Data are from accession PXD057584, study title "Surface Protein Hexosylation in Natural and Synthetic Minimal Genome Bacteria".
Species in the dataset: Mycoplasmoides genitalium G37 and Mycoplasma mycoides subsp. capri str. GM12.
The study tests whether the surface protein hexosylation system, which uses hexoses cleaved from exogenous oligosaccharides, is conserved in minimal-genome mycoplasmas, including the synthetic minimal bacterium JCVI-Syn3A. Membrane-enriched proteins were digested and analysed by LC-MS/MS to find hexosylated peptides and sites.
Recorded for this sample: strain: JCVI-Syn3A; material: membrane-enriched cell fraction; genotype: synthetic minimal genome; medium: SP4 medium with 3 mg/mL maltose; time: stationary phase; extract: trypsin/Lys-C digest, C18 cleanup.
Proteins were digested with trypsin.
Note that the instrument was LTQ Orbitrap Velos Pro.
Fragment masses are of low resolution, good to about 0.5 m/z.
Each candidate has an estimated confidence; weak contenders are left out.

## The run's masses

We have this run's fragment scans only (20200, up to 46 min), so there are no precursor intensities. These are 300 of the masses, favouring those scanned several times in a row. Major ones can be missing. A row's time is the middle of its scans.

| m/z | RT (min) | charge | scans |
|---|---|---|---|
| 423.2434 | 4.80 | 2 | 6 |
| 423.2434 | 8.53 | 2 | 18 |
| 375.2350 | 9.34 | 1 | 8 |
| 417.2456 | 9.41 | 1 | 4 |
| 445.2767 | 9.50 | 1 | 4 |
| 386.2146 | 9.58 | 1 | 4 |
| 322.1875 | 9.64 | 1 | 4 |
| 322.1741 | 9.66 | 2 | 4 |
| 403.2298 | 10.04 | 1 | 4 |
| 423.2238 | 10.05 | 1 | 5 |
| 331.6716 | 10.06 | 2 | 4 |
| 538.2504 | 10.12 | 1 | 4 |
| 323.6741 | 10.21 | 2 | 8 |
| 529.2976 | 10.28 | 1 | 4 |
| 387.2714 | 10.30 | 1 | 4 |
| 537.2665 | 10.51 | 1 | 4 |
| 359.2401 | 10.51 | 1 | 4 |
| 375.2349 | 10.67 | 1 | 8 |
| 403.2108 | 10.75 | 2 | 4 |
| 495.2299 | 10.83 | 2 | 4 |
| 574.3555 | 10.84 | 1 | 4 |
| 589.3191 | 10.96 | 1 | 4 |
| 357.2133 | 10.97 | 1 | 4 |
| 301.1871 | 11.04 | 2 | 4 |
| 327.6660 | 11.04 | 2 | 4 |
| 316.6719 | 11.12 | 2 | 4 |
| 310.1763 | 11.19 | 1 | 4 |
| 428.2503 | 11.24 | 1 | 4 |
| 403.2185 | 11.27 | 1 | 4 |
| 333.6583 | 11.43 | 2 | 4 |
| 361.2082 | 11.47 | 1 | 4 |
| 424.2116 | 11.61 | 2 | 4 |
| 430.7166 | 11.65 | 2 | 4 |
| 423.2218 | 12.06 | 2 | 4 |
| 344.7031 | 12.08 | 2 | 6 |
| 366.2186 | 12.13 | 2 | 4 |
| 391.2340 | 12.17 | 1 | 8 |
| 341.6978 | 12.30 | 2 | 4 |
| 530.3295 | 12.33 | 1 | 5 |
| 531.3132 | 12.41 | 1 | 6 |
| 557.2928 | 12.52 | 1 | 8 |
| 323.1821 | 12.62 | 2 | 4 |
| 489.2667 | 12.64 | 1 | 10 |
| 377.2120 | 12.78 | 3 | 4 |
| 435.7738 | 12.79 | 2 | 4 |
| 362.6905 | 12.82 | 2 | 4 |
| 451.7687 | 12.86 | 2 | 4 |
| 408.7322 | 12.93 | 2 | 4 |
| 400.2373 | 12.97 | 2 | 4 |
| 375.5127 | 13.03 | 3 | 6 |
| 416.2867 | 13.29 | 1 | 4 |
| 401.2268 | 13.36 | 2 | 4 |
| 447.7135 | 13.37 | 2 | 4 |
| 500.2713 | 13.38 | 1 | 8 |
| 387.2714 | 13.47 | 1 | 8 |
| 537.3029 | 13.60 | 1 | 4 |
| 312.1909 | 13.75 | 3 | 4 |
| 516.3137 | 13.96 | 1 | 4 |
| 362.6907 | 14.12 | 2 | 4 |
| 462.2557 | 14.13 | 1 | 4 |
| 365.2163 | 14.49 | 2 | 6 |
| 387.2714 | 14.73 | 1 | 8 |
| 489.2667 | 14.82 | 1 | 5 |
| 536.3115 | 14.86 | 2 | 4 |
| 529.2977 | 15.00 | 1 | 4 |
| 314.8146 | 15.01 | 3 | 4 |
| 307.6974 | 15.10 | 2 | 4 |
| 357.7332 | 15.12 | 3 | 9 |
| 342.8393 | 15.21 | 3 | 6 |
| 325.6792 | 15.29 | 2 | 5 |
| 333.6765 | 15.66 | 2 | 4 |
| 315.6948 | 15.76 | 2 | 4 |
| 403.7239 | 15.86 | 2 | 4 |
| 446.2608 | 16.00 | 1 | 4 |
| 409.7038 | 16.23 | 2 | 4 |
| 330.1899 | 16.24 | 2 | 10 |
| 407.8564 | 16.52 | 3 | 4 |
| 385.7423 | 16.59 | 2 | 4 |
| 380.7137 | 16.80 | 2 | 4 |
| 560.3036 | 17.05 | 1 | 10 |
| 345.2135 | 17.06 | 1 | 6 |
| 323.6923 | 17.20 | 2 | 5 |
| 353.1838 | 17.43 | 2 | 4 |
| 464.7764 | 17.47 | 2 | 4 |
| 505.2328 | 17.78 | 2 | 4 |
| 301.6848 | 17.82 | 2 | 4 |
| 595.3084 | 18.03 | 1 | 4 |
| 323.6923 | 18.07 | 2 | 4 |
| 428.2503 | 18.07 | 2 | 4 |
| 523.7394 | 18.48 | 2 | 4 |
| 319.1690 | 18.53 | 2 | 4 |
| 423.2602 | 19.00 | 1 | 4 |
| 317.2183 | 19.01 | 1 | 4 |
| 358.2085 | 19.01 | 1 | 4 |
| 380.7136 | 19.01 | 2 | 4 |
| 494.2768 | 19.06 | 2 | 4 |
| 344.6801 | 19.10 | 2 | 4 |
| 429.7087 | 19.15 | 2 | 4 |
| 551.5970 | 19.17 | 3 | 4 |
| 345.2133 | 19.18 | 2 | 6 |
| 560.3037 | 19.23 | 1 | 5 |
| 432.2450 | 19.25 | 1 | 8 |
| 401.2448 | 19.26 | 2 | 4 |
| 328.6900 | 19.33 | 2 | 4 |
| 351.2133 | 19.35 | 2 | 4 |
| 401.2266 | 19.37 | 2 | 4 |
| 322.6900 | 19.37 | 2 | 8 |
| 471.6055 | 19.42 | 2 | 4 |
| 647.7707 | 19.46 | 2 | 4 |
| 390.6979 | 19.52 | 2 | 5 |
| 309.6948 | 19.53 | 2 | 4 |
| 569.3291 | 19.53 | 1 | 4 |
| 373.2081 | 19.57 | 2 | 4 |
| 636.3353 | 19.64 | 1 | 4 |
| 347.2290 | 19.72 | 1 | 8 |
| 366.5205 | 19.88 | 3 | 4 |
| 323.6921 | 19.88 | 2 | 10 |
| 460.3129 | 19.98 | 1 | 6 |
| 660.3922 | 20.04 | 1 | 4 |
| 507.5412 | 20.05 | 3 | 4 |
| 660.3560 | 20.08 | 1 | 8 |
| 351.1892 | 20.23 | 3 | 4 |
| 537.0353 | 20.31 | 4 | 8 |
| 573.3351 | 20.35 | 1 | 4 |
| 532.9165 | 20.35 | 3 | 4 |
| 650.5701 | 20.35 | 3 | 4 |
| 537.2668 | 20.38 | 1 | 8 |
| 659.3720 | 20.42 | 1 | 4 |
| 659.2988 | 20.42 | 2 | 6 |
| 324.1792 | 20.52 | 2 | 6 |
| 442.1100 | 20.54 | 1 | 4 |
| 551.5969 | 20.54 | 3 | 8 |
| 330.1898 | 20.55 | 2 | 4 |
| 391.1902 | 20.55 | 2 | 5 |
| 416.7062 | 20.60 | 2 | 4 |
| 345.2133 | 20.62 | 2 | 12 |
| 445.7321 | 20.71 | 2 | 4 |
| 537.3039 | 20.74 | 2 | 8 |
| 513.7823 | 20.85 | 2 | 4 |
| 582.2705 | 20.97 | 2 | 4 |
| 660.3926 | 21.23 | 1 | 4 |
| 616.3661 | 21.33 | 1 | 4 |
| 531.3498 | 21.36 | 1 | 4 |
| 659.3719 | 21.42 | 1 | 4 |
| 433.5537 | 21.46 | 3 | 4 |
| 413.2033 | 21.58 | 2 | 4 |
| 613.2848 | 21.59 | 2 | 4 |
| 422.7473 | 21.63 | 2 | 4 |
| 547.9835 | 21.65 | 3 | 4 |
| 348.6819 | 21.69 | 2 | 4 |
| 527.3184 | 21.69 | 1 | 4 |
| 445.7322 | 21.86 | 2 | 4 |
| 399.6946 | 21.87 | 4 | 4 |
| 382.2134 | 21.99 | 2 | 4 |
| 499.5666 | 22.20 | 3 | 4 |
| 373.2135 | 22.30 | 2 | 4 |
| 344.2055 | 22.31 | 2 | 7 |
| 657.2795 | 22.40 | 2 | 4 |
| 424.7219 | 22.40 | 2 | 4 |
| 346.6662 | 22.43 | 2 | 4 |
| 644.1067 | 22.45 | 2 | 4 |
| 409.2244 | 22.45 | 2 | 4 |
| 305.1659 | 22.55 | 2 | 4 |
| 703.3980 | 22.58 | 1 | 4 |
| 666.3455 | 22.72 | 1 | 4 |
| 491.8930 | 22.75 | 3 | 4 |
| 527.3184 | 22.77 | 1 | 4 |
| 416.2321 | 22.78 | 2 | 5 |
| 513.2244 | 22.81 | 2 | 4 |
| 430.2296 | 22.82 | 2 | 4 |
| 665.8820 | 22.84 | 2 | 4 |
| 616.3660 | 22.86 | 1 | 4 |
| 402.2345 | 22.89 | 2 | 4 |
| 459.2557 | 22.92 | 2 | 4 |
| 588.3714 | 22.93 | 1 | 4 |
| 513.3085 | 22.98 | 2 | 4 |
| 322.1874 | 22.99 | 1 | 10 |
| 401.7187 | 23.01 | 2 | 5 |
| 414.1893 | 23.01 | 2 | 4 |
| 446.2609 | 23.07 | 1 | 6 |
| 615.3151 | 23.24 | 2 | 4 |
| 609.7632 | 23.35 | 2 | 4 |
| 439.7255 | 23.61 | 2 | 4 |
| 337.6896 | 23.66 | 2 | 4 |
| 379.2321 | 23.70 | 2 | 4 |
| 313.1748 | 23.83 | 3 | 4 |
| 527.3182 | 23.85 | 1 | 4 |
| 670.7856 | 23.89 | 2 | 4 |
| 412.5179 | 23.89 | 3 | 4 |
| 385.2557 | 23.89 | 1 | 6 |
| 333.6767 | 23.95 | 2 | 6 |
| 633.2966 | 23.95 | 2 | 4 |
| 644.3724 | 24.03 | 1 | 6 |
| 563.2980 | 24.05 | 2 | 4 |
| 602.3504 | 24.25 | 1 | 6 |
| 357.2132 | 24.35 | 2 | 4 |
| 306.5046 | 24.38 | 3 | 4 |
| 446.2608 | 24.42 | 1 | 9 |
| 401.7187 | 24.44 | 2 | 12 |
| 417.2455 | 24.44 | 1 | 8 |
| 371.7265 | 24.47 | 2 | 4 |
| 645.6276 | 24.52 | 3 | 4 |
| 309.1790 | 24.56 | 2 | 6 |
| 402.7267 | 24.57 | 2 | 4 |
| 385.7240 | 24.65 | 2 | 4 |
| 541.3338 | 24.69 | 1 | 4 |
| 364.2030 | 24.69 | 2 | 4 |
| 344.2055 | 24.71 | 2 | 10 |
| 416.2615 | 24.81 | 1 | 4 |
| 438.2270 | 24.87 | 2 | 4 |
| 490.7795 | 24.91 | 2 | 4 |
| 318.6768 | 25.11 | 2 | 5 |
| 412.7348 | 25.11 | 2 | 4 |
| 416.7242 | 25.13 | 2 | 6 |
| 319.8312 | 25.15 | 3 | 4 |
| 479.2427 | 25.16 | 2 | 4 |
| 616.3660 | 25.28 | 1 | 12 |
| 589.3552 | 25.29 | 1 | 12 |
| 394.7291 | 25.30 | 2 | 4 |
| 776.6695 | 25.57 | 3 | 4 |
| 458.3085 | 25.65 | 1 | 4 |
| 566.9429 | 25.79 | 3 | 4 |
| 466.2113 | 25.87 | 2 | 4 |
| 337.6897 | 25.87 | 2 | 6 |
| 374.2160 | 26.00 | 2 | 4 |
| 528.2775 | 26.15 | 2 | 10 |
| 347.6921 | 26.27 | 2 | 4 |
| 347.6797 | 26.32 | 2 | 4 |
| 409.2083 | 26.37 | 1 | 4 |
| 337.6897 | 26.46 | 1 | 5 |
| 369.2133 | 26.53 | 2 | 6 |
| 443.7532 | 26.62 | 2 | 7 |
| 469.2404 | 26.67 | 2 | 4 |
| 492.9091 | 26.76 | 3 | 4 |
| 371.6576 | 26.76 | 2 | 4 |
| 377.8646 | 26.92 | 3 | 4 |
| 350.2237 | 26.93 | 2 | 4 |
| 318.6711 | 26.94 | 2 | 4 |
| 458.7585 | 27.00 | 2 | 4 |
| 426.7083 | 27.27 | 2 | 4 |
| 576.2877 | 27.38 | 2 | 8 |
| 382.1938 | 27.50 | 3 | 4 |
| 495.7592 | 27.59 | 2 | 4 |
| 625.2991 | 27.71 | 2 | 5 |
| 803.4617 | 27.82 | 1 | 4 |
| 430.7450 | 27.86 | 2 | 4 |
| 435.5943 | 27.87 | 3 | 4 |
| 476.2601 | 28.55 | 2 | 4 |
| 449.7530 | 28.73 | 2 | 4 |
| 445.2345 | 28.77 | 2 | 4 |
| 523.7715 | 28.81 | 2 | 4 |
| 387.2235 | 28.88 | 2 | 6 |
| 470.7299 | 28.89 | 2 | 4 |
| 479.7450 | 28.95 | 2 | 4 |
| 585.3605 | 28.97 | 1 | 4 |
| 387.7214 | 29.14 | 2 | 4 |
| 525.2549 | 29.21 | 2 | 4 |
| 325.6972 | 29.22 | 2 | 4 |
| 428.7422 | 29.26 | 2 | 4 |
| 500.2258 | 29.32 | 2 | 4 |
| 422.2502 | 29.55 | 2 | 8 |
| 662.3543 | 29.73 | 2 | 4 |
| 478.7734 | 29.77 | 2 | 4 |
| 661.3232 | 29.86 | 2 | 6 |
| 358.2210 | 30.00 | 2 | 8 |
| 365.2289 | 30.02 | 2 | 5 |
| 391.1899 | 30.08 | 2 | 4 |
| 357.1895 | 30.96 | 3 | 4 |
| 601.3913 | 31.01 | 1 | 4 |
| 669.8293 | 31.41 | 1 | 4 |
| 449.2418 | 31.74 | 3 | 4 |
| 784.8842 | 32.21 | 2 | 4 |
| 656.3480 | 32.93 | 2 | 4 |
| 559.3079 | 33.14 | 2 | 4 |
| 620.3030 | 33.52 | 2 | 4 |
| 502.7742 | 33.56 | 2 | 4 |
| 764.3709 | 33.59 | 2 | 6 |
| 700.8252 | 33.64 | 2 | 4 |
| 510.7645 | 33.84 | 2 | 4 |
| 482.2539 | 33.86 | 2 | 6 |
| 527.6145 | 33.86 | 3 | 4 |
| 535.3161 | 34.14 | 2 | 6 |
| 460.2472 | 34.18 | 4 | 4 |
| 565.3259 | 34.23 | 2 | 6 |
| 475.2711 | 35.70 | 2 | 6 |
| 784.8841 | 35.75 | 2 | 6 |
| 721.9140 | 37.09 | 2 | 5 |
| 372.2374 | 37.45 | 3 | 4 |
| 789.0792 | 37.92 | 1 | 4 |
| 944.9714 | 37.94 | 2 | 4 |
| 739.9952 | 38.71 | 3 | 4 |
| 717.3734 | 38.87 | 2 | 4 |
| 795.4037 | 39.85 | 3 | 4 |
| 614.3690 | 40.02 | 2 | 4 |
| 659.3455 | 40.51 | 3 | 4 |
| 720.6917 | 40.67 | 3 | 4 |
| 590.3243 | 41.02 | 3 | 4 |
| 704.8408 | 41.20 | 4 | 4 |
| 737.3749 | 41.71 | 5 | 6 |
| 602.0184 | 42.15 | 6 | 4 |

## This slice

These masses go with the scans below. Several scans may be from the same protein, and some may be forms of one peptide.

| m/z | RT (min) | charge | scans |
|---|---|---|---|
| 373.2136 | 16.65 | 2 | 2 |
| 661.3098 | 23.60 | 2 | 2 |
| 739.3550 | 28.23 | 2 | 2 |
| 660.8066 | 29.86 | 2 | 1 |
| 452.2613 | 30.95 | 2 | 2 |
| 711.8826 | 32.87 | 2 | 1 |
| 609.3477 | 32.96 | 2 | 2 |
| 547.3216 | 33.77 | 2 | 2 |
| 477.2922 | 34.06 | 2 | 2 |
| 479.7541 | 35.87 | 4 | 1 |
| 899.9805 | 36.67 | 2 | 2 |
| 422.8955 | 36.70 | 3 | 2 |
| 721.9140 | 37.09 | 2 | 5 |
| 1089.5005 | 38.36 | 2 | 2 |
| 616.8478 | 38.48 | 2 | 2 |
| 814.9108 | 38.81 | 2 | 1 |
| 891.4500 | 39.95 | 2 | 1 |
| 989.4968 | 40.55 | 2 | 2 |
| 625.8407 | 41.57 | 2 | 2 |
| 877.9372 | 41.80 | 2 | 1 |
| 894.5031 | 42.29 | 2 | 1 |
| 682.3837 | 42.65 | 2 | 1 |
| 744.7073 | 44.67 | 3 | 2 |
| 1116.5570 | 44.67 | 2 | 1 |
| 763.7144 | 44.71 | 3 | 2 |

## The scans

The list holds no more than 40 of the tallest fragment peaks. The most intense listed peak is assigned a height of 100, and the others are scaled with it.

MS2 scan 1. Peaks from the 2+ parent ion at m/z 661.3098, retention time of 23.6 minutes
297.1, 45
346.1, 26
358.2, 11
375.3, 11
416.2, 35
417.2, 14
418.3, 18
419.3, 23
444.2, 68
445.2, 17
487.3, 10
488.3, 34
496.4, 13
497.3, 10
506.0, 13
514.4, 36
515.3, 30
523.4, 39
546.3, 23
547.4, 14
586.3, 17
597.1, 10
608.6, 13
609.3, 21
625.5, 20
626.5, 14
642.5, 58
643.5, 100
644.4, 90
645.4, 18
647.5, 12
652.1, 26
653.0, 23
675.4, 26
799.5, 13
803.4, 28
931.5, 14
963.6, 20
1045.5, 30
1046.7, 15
Top hit: YLNQQEEQNR
ID confidence: almost certain
Annotation: y8++ = 523.4, y4+ = 546.3, b5+ = 647.5, y5+ = 675.4, y6+ = 803.4, y7+ = 931.5, y8+ = 1045.5, y8+ 13C = 1046.7

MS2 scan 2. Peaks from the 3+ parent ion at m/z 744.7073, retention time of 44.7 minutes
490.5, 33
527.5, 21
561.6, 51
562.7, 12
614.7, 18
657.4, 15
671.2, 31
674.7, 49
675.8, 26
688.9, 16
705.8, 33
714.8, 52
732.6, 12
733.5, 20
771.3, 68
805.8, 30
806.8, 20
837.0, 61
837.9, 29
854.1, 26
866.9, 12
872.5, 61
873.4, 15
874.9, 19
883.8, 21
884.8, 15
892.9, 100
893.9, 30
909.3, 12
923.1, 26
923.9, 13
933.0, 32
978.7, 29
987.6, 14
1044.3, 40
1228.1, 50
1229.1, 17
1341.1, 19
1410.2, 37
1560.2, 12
Top hit: IGNEIDQINDDISMIATELK
ID confidence: highly likely
Annotation: y4+ = 490.5, b5+ = 527.5, y5+ = 561.6, y5+ 13C = 562.7, b11++ = 614.7, b12++ = 671.2, y6+ = 674.7, b13-H2O++ = 705.8, b13++ = 714.8, b14-H2O++ = 771.3, y7+ = 805.8, y7+ 13C = 806.8, b8+ = 883.8, b8+ 13C = 884.8, y8+ = 892.9, y8+ 13C = 893.9, b12+ = 1341.1

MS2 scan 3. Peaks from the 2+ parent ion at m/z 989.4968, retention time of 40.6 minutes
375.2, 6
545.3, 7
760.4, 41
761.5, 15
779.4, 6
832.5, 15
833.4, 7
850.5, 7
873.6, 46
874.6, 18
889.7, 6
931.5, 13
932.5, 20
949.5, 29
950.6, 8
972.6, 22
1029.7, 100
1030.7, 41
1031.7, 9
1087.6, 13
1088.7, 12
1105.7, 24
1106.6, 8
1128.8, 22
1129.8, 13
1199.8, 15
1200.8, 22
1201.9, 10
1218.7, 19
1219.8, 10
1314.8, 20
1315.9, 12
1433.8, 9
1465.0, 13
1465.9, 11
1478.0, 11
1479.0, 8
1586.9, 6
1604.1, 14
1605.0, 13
Top hit: not identified

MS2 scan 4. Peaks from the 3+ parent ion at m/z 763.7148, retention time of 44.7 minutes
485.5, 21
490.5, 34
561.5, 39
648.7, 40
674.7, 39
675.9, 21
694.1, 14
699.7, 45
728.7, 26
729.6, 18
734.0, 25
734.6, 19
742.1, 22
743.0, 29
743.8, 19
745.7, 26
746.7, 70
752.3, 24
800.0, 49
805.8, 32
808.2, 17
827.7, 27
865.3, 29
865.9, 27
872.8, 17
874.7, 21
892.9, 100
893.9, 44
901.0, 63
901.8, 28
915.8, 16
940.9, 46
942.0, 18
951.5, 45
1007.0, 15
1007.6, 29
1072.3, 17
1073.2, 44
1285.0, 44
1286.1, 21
Top hit: (cam)-IGNEIDQINDDISMIATELK
ID confidence: less likely
Annotation: y4+ = 490.5, y5+ = 561.5, y6+ = 674.7, b6+ or b12++ = 699.7, b13++ = 743.0, y7+ = 805.8, b7+ = 827.7, b15++ = 865.3, y8-H2O+ = 874.7, y8+ = 892.9, y8+ 13C = 893.9, b8+ = 940.9, b8+ 13C = 942.0, b18-H2O++ = 1007.0, b19++ = 1072.3, b11+ = 1285.0, b11+ 13C = 1286.1

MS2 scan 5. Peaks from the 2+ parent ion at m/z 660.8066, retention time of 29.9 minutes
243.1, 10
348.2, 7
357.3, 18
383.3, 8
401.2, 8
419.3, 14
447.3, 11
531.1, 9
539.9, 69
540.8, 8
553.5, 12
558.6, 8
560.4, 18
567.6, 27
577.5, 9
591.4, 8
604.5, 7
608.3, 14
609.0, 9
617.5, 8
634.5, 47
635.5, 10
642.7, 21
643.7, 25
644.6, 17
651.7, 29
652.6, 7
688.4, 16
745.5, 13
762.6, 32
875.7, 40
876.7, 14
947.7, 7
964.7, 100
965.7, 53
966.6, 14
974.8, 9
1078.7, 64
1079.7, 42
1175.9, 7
Top hit: LENPEFNDTNK
ID confidence: about even
Annotation: b2+ = 243.1, b3+ = 357.3, y9++ = 539.9, y5+ = 591.4, y10++ = 604.5, prec-H2O++ = 651.7, y8-NH3+ = 947.7, y8+ = 964.7, y8+ 13C = 965.7, y9+ = 1078.7, y9+ 13C = 1079.7

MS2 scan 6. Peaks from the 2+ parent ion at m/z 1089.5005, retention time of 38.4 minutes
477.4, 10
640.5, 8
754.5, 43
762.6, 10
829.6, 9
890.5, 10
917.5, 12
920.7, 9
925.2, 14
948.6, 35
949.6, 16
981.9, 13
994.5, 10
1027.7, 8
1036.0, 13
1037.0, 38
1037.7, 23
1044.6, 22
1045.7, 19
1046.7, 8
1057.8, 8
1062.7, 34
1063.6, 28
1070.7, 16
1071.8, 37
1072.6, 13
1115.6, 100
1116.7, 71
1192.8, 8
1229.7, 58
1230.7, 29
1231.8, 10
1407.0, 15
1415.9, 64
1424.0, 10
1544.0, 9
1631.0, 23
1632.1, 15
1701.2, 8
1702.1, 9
Top hit: no peptide assigned

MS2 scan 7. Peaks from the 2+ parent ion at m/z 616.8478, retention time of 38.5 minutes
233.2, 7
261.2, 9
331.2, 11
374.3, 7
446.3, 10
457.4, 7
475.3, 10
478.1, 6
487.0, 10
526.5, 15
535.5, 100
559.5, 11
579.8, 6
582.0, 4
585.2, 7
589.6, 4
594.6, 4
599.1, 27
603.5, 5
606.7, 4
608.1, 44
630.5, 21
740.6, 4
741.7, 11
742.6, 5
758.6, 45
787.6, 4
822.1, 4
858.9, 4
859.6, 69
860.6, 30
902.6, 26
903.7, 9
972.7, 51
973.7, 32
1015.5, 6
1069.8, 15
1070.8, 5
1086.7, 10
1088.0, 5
Top hit: YPLTQALDLAK
ID confidence: almost certain
Annotation: a2+ = 233.2, b2+ = 261.2, y3+ = 331.2, b3+ = 374.3, y4+ = 446.3, b4-H2O+ = 457.4, b4+ = 475.3, y9++ = 487.0, y10-H2O++ = 526.5, y10++ = 535.5, y5+ = 559.5, b5+ = 603.5, prec-H2O++ = 608.1, y6+ = 630.5, y7-H2O+ = 740.6, y7+ = 758.6, b7+ = 787.6, y8+ = 859.6, y8+ 13C = 860.6, b8+ = 902.6, b8+ 13C = 903.7, y9+ = 972.7, y9+ 13C = 973.7, b9+ = 1015.5, y10+ = 1069.8, y10+ 13C = 1070.8, b10+ = 1086.7

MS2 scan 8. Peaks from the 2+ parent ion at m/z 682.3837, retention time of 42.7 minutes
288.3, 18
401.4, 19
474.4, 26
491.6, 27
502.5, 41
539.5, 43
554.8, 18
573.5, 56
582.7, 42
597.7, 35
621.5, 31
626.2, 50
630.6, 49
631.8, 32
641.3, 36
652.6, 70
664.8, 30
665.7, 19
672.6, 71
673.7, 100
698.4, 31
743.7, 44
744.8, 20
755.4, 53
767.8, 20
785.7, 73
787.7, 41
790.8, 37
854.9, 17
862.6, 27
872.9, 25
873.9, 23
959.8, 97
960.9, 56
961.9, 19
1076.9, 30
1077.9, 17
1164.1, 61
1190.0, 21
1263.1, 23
Top hit: ISGFSELQTLLR
ID confidence: almost certain
Annotation: y2+ = 288.3, y3+ = 401.4, b5-H2O+ = 474.4, y4+ = 502.5, y10++ = 582.7, b6+ = 621.5, y11++ = 626.2, y5+ = 630.6, prec-H2O++ = 673.7, y6+ = 743.7, y6+ 13C = 744.8, b8+ = 862.6, y7+ = 872.9, y8+ = 959.8, y8+ 13C = 960.9, b10+ = 1076.9, b10+ 13C = 1077.9, b11+ = 1190.0

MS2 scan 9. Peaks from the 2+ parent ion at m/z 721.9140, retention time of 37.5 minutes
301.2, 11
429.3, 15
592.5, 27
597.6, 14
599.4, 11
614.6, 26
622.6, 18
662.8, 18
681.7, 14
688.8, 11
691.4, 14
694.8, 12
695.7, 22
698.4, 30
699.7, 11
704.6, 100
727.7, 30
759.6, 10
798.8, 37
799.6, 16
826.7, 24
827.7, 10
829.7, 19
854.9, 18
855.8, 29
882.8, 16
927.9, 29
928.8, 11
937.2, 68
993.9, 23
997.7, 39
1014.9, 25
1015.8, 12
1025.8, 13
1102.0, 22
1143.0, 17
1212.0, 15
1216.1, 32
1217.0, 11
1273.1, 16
Top hit: (cam)-IGNSSTVLTLVGPK
ID confidence: more likely than not
Annotation: b4+ = 429.3, y6-NH3+ = 597.6, y6+ = 614.6, b7-NH3+ = 699.7, y7+ = 727.7, y8+ = 826.7, y8+ 13C = 827.7, b8+ = 829.7, y9+ = 927.9, y9+ 13C = 928.8, y10+ = 1014.9, y10+ 13C = 1015.8, b10-H2O+ = 1025.8, y11+ = 1102.0, b11+ = 1143.0, y12+ = 1216.1, y12+ 13C = 1217.0, y13+ = 1273.1

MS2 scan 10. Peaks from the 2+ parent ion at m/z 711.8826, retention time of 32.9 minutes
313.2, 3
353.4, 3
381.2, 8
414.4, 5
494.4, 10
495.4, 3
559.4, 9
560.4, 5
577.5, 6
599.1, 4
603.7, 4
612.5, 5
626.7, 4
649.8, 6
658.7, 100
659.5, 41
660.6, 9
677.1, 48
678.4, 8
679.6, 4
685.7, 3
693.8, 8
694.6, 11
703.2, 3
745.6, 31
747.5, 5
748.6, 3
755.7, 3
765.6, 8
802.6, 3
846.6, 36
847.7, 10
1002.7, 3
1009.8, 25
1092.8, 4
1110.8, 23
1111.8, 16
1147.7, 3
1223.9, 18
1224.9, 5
Top hit: AQITYTSPATITR
ID confidence: almost certain
Annotation: b3+ = 313.2, b4+ = 414.4, b5-H2O+ = 559.4, b5+ = 577.5, y11++ = 612.5, y6+ = 658.7, y6+ 13C = 659.5, b6+ = 678.4, b6+ 13C = 679.6, prec-H2O++ = 703.2, y7+ = 745.6, b7-H2O+ = 747.5, b7+ = 765.6, y8+ = 846.6, y8+ 13C = 847.7, y9+ = 1009.8, y10-H2O+ = 1092.8, y10+ = 1110.8, y10+ 13C = 1111.8, b11+ = 1147.7, y11+ = 1223.9, y11+ 13C = 1224.9

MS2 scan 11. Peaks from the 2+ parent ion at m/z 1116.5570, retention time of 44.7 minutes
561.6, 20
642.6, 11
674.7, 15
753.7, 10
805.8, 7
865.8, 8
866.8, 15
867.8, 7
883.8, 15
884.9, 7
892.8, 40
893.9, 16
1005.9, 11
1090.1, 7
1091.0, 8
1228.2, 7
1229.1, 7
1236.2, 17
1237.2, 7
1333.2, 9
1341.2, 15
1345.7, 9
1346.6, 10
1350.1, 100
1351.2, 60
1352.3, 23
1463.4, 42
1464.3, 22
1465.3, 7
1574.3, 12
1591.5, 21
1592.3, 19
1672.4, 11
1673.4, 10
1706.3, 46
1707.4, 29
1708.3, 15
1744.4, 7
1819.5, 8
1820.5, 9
Same neutral mass as scan 2, at another charge and at about the same time. Recurring here: that scan's b8+, y5+, y6+, y7+ and y8+.
Top hit: IGNEIDQINDDISMIATELK
ID confidence: highly likely
Annotation: y5+ = 561.6, b6+ = 642.6, y6+ = 674.7, b7-NH3+ = 753.7, y7+ = 805.8, b8-H2O+ = 865.8, b8-NH3+ = 866.8, b8-NH3+ 13C = 867.8, b8+ = 883.8, b8+ 13C = 884.9, y8+ = 892.8, y8+ 13C = 893.9, y9+ = 1005.9, y12+ = 1350.1, y12+ 13C = 1351.2

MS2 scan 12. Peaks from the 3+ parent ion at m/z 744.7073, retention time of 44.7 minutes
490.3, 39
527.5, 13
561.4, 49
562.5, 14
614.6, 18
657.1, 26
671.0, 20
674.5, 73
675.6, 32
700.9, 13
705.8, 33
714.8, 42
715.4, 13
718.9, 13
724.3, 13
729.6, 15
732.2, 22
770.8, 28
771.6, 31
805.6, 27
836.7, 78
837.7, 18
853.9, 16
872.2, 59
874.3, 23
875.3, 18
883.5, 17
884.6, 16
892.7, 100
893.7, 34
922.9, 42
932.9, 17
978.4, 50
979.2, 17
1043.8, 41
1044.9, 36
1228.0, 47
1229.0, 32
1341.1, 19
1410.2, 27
Same precursor as scan 2 and at about the same time. Recurring here: that scan's b5+, b8+, b12++, b13++, y4+, y6+, y7+ and y8+.
Top hit: IGNEIDQINDDISMIATELK
ID confidence: highly likely
Annotation: y4+ = 490.3, b5+ = 527.5, b11++ or a6+ = 614.6, b12++ = 671.0, y6+ = 674.5, b13-H2O++ = 705.8, b13++ = 714.8, y13++ = 732.2, b7+ or b14-H2O++ = 770.8, y7+ = 805.6, b15++ = 836.7, y15++ = 853.9, b16++ = 872.2, b8+ = 883.5, y8+ = 892.7, y8+ 13C = 893.7, b17++ = 922.9, b18-H2O++ = 978.4, b19++ = 1043.8, b11+ = 1228.0, b11+ 13C = 1229.0

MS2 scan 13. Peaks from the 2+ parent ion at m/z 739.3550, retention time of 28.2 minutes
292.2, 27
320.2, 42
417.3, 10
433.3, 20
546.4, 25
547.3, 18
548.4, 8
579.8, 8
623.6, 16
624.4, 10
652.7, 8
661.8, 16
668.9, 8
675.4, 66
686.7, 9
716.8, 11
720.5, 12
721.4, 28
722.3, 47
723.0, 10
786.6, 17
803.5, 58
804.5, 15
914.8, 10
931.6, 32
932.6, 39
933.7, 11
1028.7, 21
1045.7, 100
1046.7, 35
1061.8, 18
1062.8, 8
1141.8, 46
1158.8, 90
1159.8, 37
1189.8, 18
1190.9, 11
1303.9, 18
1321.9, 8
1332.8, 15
Compared with scan 1, the neutral mass is about 156.09 Da heavier. Shared peaks include scan 1's y4+, y5+, y6+, y7+ and y8+.
Top hit: (cam)-VYLNQQEEQNR
ID confidence: highly likely
Annotation: a2+ = 292.2, b2+ = 320.2, y3+ = 417.3, b3+ = 433.3, y4+ = 546.4, y9++ = 579.8, y10++ = 661.8, y5+ = 675.4, b6-NH3+ or y6-NH3+ = 786.6, y6+ = 803.5, y6+ 13C = 804.5, y7+ = 931.6, b7+ = 932.6, b7+ 13C = 933.7, y8+ = 1045.7, y8+ 13C = 1046.7, b8+ = 1061.8, b8+ 13C = 1062.8, y9+ = 1158.8, y9+ 13C = 1159.8, b9+ = 1189.8, b9+ 13C = 1190.9, b10+ = 1303.9, y10+ = 1321.9

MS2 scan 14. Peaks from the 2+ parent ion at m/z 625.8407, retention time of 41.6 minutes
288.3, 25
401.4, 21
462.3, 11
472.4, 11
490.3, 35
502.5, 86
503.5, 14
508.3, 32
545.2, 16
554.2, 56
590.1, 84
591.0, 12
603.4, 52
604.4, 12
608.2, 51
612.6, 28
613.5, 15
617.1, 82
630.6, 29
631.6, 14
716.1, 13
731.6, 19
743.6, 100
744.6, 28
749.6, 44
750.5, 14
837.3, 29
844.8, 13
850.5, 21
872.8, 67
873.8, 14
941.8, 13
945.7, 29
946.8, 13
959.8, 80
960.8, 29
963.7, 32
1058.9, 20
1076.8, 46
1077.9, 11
Against scan 8, the neutral mass is about 113.09 Da lighter. Recurring here: scan 8's y2+, y3+, y4+, y5+, y6+, y7+ and y8+. Moved by the same mass: that scan's b6+ to 508.3 (b5+ here), b8+ to 749.6 (b7+ here), b10+ to 963.7 (b9+ here), b11+ to 1076.8 (b10+ here).
Top hit: SGFSELQTLLR
ID confidence: almost certain
Annotation: y2+ = 288.3, y3+ = 401.4, b5-H2O+ = 490.3, y4+ = 502.5, y4+ 13C = 503.5, b5+ = 508.3, y9-H2O++ = 545.2, y9++ = 554.2, b6-H2O+ = 603.4, b6-H2O+ 13C = 604.4, y5-H2O+ = 612.6, y5-H2O+ 13C = 613.5, prec-H2O++ = 617.1, y5+ = 630.6, y5+ 13C = 631.6, b7-H2O+ = 731.6, y6+ = 743.6, y6+ 13C = 744.6, b7+ = 749.6, b7+ 13C = 750.5, b8+ = 850.5, y7+ = 872.8, y7+ 13C = 873.8, b9-H2O+ = 945.7, b9-H2O+ 13C = 946.8, y8+ = 959.8, y8+ 13C = 960.8, b9+ = 963.7, b10+ = 1076.8, b10+ 13C = 1077.9

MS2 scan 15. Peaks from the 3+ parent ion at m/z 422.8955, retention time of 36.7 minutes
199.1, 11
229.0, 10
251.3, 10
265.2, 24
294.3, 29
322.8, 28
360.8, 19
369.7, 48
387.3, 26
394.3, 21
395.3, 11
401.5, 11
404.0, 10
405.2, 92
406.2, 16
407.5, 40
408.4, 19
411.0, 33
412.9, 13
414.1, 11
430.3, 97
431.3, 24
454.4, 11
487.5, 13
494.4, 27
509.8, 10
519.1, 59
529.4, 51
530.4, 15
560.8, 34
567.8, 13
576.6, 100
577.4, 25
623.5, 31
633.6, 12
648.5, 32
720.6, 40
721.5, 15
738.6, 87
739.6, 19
Top hit: KGPFVDESLFK
ID confidence: almost certain
Annotation: b5++ or b3-H2O+ = 265.2, y2+ = 294.3, b6++ = 322.8, y6++ = 369.7, b7++ = 387.3, y3+ = 407.5, b4+ = 430.3, b4+ 13C = 431.3, b9++ = 487.5, y4+ = 494.4, b5+ = 529.4, b5+ 13C = 530.4, b10++ = 560.8, y5+ = 623.5, y6+ = 738.6, y6+ 13C = 739.6

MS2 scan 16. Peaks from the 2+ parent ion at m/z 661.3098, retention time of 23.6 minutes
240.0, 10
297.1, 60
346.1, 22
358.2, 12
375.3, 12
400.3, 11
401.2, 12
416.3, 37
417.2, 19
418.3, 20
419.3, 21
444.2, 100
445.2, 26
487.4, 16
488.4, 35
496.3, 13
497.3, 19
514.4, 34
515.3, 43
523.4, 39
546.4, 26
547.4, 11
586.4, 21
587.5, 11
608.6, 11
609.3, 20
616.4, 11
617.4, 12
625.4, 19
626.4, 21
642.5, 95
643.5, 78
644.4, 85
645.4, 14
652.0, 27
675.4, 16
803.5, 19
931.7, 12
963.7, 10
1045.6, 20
The same precursor as scan 1 and at about the same time. Shared peaks include that scan's y4+, y5+, y6+, y7+, y8+ and y8++.
Top hit: YLNQQEEQNR
ID confidence: almost certain
Annotation: y3-NH3+ = 400.3, y8++ = 523.4, y4+ = 546.4, y4+ 13C = 547.4, y5+ = 675.4, y6+ = 803.5, y7+ = 931.7, y8+ = 1045.6

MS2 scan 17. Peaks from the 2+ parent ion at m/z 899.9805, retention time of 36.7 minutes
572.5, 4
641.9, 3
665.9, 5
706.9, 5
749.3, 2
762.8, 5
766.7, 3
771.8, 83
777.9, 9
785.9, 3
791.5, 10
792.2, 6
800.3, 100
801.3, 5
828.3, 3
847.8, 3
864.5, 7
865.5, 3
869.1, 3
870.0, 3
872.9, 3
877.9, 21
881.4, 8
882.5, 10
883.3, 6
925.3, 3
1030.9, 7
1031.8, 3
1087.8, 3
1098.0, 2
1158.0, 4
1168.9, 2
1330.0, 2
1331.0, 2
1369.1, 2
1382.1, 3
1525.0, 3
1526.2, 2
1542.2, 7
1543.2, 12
Top hit: ENTDPKLAVEAENIKK
ID confidence: about even
Annotation: -

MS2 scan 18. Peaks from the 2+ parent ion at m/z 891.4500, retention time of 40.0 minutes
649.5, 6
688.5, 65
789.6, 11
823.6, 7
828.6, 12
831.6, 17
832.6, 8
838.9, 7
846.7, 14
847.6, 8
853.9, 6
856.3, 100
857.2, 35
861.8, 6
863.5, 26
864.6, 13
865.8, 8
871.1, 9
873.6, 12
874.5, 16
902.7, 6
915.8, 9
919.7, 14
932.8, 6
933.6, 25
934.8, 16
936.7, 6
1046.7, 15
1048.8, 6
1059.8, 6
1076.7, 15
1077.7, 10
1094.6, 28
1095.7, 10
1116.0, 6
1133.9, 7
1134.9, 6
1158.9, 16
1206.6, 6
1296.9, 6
Top hit: (cam)-GEELYSISGTPPSLFK
ID confidence: less likely
Other contenders: GE(cam)ELYSISGTPPSLFK [less likely]; GEE(cam)LYSISGTPPSLFK [less likely]
Positional isomers that this scan does not fully resolve.
Annotation (first sequence): y6+ = 688.5, y7+ = 789.6, y8-H2O+ = 828.6, b7-H2O+ = 831.6, b7-H2O+ 13C = 832.6, y8+ = 846.7, y8+ 13C = 847.6, y9+ = 933.6, y9+ 13C = 934.8, b8+ = 936.7, y10+ = 1046.7, b10-H2O+ = 1076.7, b10-H2O+ 13C = 1077.7, b10+ = 1094.6, b10+ 13C = 1095.7, y11+ = 1133.9, y11+ 13C = 1134.9, y12+ = 1296.9

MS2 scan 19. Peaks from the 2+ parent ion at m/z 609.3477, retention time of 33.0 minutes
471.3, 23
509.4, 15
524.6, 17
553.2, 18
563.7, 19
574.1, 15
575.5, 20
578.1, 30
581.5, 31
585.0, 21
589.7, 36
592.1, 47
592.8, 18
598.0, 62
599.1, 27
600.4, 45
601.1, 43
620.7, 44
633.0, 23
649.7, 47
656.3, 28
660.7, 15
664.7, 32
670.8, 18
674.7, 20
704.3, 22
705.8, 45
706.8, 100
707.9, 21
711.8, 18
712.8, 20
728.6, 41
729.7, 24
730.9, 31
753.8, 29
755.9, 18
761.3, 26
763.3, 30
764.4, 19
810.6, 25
Top hit: unidentified

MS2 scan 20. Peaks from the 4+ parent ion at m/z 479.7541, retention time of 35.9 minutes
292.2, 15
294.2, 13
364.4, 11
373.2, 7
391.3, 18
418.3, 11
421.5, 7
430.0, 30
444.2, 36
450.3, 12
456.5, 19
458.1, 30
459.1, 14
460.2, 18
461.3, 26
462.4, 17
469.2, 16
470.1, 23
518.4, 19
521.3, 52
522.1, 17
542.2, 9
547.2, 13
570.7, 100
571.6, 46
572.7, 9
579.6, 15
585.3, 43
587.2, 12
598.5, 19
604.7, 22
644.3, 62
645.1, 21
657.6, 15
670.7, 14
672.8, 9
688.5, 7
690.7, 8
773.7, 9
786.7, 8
Top hit: TGEIDLTELGLSNLGDLR
ID confidence: less likely
Annotation: a4+ = 373.2, y8++ = 444.2, y4+ = 460.2, y12++ = 644.3

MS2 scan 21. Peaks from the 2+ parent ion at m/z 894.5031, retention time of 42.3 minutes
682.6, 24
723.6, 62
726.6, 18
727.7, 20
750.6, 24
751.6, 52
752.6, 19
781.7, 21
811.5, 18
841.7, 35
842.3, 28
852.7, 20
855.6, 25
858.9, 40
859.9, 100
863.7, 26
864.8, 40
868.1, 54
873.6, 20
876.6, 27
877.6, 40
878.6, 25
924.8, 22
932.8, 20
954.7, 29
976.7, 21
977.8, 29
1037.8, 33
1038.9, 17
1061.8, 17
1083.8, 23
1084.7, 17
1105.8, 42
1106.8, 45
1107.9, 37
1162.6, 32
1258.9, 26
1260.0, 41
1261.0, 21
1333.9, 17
Top hit: IILDNIELITN(deam)STISK
ID confidence: more likely than not
Annotation: b6+ = 682.6, y7+ = 751.6, y7+ 13C = 752.6, y14++ = 781.7, y8+ = 864.8, b8+ = 924.8, y9+ = 977.8, b9+ = 1037.8, b9+ 13C = 1038.9, y10+ = 1106.8, y10+ 13C = 1107.9, y12+ = 1333.9

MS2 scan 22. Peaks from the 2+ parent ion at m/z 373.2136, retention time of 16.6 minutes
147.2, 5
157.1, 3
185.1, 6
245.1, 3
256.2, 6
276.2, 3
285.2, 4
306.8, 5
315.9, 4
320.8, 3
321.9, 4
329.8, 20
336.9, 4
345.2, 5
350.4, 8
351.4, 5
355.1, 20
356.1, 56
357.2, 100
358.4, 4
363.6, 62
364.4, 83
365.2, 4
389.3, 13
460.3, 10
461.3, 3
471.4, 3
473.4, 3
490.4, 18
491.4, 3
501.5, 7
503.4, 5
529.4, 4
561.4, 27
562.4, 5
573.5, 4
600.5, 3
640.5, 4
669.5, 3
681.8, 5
Top hit: SPATITR
ID confidence: almost certain
Annotation: b2+ = 185.1, b3+ = 256.2, y2+ = 276.2, y6++ = 329.8, b4+ = 357.2, prec-H2O++ = 364.4, y3+ = 389.3, y4-NH3+ = 473.4, y4+ = 490.4, y4+ 13C = 491.4, y5+ = 561.4, y5+ 13C = 562.4, y6-H2O+ = 640.5

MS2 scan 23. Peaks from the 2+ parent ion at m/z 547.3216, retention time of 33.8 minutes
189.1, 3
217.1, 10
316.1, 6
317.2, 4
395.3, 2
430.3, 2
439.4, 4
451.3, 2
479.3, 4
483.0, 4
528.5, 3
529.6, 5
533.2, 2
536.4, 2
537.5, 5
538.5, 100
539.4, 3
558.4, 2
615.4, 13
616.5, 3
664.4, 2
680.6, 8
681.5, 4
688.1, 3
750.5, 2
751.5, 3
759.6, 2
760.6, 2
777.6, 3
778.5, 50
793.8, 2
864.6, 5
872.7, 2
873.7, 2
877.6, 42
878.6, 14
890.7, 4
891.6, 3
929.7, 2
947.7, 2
Top hit: EGNIHLIIGK
ID confidence: almost certain
Annotation: y4+ = 430.3, y9++ = 483.0, prec-H2O++ = 538.5, b6+ = 664.4, y6+ = 680.6, y6+ 13C = 681.5, b7-H2O+ = 759.6, b7+ = 777.6, b8-NH3+ = 873.7

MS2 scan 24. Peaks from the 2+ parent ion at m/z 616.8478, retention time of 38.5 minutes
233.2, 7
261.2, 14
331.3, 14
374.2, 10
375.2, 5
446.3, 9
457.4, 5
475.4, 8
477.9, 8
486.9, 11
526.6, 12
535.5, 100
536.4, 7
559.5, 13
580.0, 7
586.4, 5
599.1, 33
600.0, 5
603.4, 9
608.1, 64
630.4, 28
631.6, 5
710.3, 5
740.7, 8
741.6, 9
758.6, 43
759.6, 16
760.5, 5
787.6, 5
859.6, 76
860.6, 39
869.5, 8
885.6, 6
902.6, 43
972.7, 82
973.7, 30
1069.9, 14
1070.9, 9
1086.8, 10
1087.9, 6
Same precursor as scan 7 and at about the same time. Recurring here: that scan's y5+, y6+, y7+, y8+, y9+, y9++, y10+ and y10++.
Top hit: YPLTQALDLAK
ID confidence: almost certain
Annotation: a2+ = 233.2, b2+ = 261.2, y3+ = 331.3, b3+ = 374.2, y4+ = 446.3, b4-H2O+ = 457.4, b4+ = 475.4, y9-H2O++ = 477.9, y9++ = 486.9, y10-H2O++ = 526.6, y10++ = 535.5, y5+ = 559.5, b5-NH3+ = 586.4, b5+ = 603.4, prec-H2O++ = 608.1, y6+ = 630.4, y6+ 13C = 631.6, y7-NH3+ = 741.6, y7+ = 758.6, y7+ 13C = 759.6, b7+ = 787.6, y8+ = 859.6, y8+ 13C = 860.6, b8-NH3+ = 885.6, b8+ = 902.6, y9+ = 972.7, y9+ 13C = 973.7, y10+ = 1069.9, y10+ 13C = 1070.9, b10+ = 1086.8, b10+ 13C = 1087.9

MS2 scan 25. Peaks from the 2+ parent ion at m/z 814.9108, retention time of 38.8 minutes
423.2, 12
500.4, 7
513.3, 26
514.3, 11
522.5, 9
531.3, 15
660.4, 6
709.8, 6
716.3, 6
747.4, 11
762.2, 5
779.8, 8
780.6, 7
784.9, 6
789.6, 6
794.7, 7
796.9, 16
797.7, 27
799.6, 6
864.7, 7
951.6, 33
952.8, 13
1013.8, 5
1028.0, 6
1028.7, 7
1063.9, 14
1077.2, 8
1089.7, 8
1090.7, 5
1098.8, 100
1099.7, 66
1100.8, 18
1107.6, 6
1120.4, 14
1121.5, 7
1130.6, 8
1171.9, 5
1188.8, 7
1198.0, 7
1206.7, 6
Top hit: ESTNVFSDNIVLYK
ID confidence: highly likely
Annotation: b5-H2O+ = 513.3, y4+ = 522.5, b5+ = 531.3, b6-H2O+ = 660.4, b7-H2O+ = 747.4, y7+ = 864.7, y8+ = 951.6, y8+ 13C = 952.8, b10-H2O+ = 1089.7, y9+ = 1098.8, y9+ 13C = 1099.7, b10+ = 1107.6, b11-H2O+ = 1188.8, b11+ = 1206.7

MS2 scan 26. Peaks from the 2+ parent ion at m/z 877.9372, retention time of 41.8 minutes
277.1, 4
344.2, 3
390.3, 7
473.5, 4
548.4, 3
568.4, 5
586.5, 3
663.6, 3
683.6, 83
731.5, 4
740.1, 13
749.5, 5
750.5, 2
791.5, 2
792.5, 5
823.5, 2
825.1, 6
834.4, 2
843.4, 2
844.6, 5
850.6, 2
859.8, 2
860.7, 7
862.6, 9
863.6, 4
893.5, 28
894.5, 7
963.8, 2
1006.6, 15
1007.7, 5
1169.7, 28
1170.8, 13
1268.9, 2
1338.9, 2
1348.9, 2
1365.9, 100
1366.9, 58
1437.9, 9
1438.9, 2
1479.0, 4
Top hit: EFIPVYITEDMVGNK
ID confidence: almost certain
Annotation: b3+ = 390.3, y5+ = 548.4, b5-H2O+ = 568.4, b5+ = 586.5, y6+ = 663.6, y12++ = 683.6, b6-H2O+ = 731.5, y13++ = 740.1, b6+ = 749.5, b6+ 13C = 750.5, y7+ = 792.5, b7-H2O+ = 844.6, b7+ = 862.6, b7+ 13C = 863.6, y8+ = 893.5, y8+ 13C = 894.5, y9+ = 1006.6, y9+ 13C = 1007.7, y10+ = 1169.7, y10+ 13C = 1170.8, y11+ = 1268.9, y12-NH3+ = 1348.9, y12+ = 1365.9, y12+ 13C = 1366.9, b12+ = 1437.9, b12+ 13C = 1438.9, y13+ = 1479.0

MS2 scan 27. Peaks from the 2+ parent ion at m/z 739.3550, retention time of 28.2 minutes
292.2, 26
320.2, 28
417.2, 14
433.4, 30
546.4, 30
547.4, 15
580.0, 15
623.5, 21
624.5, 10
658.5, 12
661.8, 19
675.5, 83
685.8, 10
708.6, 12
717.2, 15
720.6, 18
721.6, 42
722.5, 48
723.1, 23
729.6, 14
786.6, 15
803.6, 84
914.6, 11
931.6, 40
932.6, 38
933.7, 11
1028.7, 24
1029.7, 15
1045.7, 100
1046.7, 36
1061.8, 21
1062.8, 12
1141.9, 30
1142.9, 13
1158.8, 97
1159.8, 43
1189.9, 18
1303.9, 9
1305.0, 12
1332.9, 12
The same precursor as scan 13 and at about the same time. The peaks in common include scan 13's y3+, y4+, y5+, y7+, y8+, y9+, y9++ and y10++.
Top hit: (cam)-VYLNQQEEQNR
ID confidence: highly likely
Annotation: a2+ = 292.2, b2+ = 320.2, y3+ = 417.2, b3+ = 433.4, y4+ = 546.4, y9++ = 580.0, b5-NH3+ or y5-NH3+ = 658.5, y10++ = 661.8, y5+ = 675.5, b6-NH3+ or y6-NH3+ = 786.6, y6+ or b6+ = 803.6, b7-H2O+ or y7-NH3+ = 914.6, y7+ = 931.6, y8-NH3+ = 1028.7, y8-NH3+ 13C = 1029.7, y8+ = 1045.7, y8+ 13C = 1046.7, b8+ = 1061.8, b8+ 13C = 1062.8, y9+ = 1158.8, y9+ 13C = 1159.8, b9+ = 1189.9, b10+ = 1303.9

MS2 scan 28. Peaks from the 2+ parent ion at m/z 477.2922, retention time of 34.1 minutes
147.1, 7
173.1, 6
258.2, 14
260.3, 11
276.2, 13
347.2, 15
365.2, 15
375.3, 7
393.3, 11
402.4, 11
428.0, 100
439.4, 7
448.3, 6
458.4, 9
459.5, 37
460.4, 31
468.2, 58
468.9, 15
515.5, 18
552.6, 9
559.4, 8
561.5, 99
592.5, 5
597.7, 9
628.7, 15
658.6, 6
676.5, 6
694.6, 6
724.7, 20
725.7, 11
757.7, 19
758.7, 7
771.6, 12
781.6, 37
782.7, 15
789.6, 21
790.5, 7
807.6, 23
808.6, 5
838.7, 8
Top hit: VPELIINR
ID confidence: almost certain
Annotation: y3+ = 402.4, y7++ = 428.0, b4+ = 439.4, prec-H2O++ = 468.2, y4+ = 515.5, b5+ = 552.6, y5+ = 628.7, y6+ = 757.7, y6+ 13C = 758.7

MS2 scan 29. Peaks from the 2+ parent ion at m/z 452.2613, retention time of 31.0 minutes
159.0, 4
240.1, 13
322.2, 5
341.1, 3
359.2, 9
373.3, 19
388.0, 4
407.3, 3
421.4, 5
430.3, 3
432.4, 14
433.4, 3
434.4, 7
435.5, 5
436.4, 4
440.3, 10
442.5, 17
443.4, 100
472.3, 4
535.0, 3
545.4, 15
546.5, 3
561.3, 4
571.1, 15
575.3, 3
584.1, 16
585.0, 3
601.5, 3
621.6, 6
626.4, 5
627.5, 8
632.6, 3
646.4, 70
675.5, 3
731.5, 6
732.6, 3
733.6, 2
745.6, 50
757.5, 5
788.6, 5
Top hit: GTVTIDVAK
ID confidence: almost certain
Annotation: b2+ = 159.0, b3-H2O+ = 240.1, b4+ = 359.2, y7++ = 373.3, y4+ = 432.4, y4+ 13C = 433.4, prec-H2O++ = 443.4, b5+ = 472.3, y5+ = 545.4, y5+ 13C = 546.5, y6+ = 646.4, y7+ = 745.6, b8+ = 757.5

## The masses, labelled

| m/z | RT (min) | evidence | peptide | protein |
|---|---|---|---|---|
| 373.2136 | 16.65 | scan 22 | SPATITR | Helix-turn-helix domain, rpiR family protein (A0AAE2EIS9) |
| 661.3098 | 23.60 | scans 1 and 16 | YLNQQEEQNR | Helix-turn-helix domain, rpiR family protein (A0AAE2EIS9) |
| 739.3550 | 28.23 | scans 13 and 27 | (cam)-VYLNQQEEQNR | Helix-turn-helix domain, rpiR family protein (A0AAE2EIS9) |
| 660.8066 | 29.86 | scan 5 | LENPEFNDTNK (uncertain) | hrcA, if the peptide is right |
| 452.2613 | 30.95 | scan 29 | GTVTIDVAK | rplA |
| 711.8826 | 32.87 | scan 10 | AQITYTSPATITR | Helix-turn-helix domain, rpiR family protein (A0AAE2EIS9) |
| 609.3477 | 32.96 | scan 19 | unassigned | - |
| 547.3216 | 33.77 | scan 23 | EGNIHLIIGK | rplA |
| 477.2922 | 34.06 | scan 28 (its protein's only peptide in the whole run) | VPELIINR | nadE (rests on one peptide) |
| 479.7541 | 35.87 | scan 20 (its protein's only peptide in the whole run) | TGEIDLTELGLSNLGDLR (only a guess) | Uncharacterized protein (A0AAE2EI73), if the peptide is right (rests on one peptide) |
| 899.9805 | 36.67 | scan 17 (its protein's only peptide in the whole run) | ENTDPKLAVEAENIKK (only a guess) | potA, if the peptide is right (rests on one peptide) |
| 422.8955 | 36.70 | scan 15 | KGPFVDESLFK | rpsS |
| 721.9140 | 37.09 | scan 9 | (cam)-IGNSSTVLTLVGPK (uncertain) | hrcA, if the peptide is right |
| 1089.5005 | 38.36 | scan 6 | unassigned | - |
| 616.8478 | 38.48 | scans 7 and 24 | YPLTQALDLAK | rplA |
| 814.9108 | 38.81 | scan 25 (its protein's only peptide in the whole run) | ESTNVFSDNIVLYK | Lipo family protein (A0AAE2EHW4) (rests on one peptide) |
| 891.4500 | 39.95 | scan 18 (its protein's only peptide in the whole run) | (cam)-GEELYSISGTPPSLFK (only a guess) | Oligopeptide/dipeptide ABC transporter, ATP-binding, C-terminal domain protein (A0AAE2EHC8), if the peptide is right (rests on one peptide) |
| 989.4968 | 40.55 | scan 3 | unassigned | - |
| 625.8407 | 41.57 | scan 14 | SGFSELQTLLR | Helix-turn-helix domain, rpiR family protein (A0AAE2EIS9) |
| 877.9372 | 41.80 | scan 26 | EFIPVYITEDMVGNK | rpsS |
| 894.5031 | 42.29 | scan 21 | IILDNIELITN(deam)STISK (uncertain) | Helix-turn-helix domain, rpiR family protein (A0AAE2EIS9), if the peptide is right |
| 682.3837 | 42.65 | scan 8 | ISGFSELQTLLR | Helix-turn-helix domain, rpiR family protein (A0AAE2EIS9) |
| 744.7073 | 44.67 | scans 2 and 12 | IGNEIDQINDDISMIATELK | hrcA |
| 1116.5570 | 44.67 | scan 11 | IGNEIDQINDDISMIATELK | hrcA |
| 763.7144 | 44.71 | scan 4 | (cam)-IGNEIDQINDDISMIATELK (only a guess) | hrcA, if the peptide is right |

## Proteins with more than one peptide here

- Scans 1, 8, 10, 13, 14, 16, 22 and 27: 6 peptides of Helix-turn-helix domain, rpiR family protein (TS59_0043, A0AAE2EIS9, Mycoplasma mycoides). These scans cover residues 44-56 and 64-86 of its 275 residues. Scan 21 may belong here too.
- Scans 7, 23, 24 and 29: 3 peptides of Large ribosomal subunit protein uL1 (rplA, Q6MRY7, Mycoplasma mycoides). These scans cover residues 21-31, 143-151 and 168-177 of its 226 residues.
- Scans 15 and 26: 2 peptides of Small ribosomal subunit protein uS19 (rpsS, Q6MSM9, Mycoplasma mycoides). These scans cover residues 7-17 and 53-67 of its 88 residues.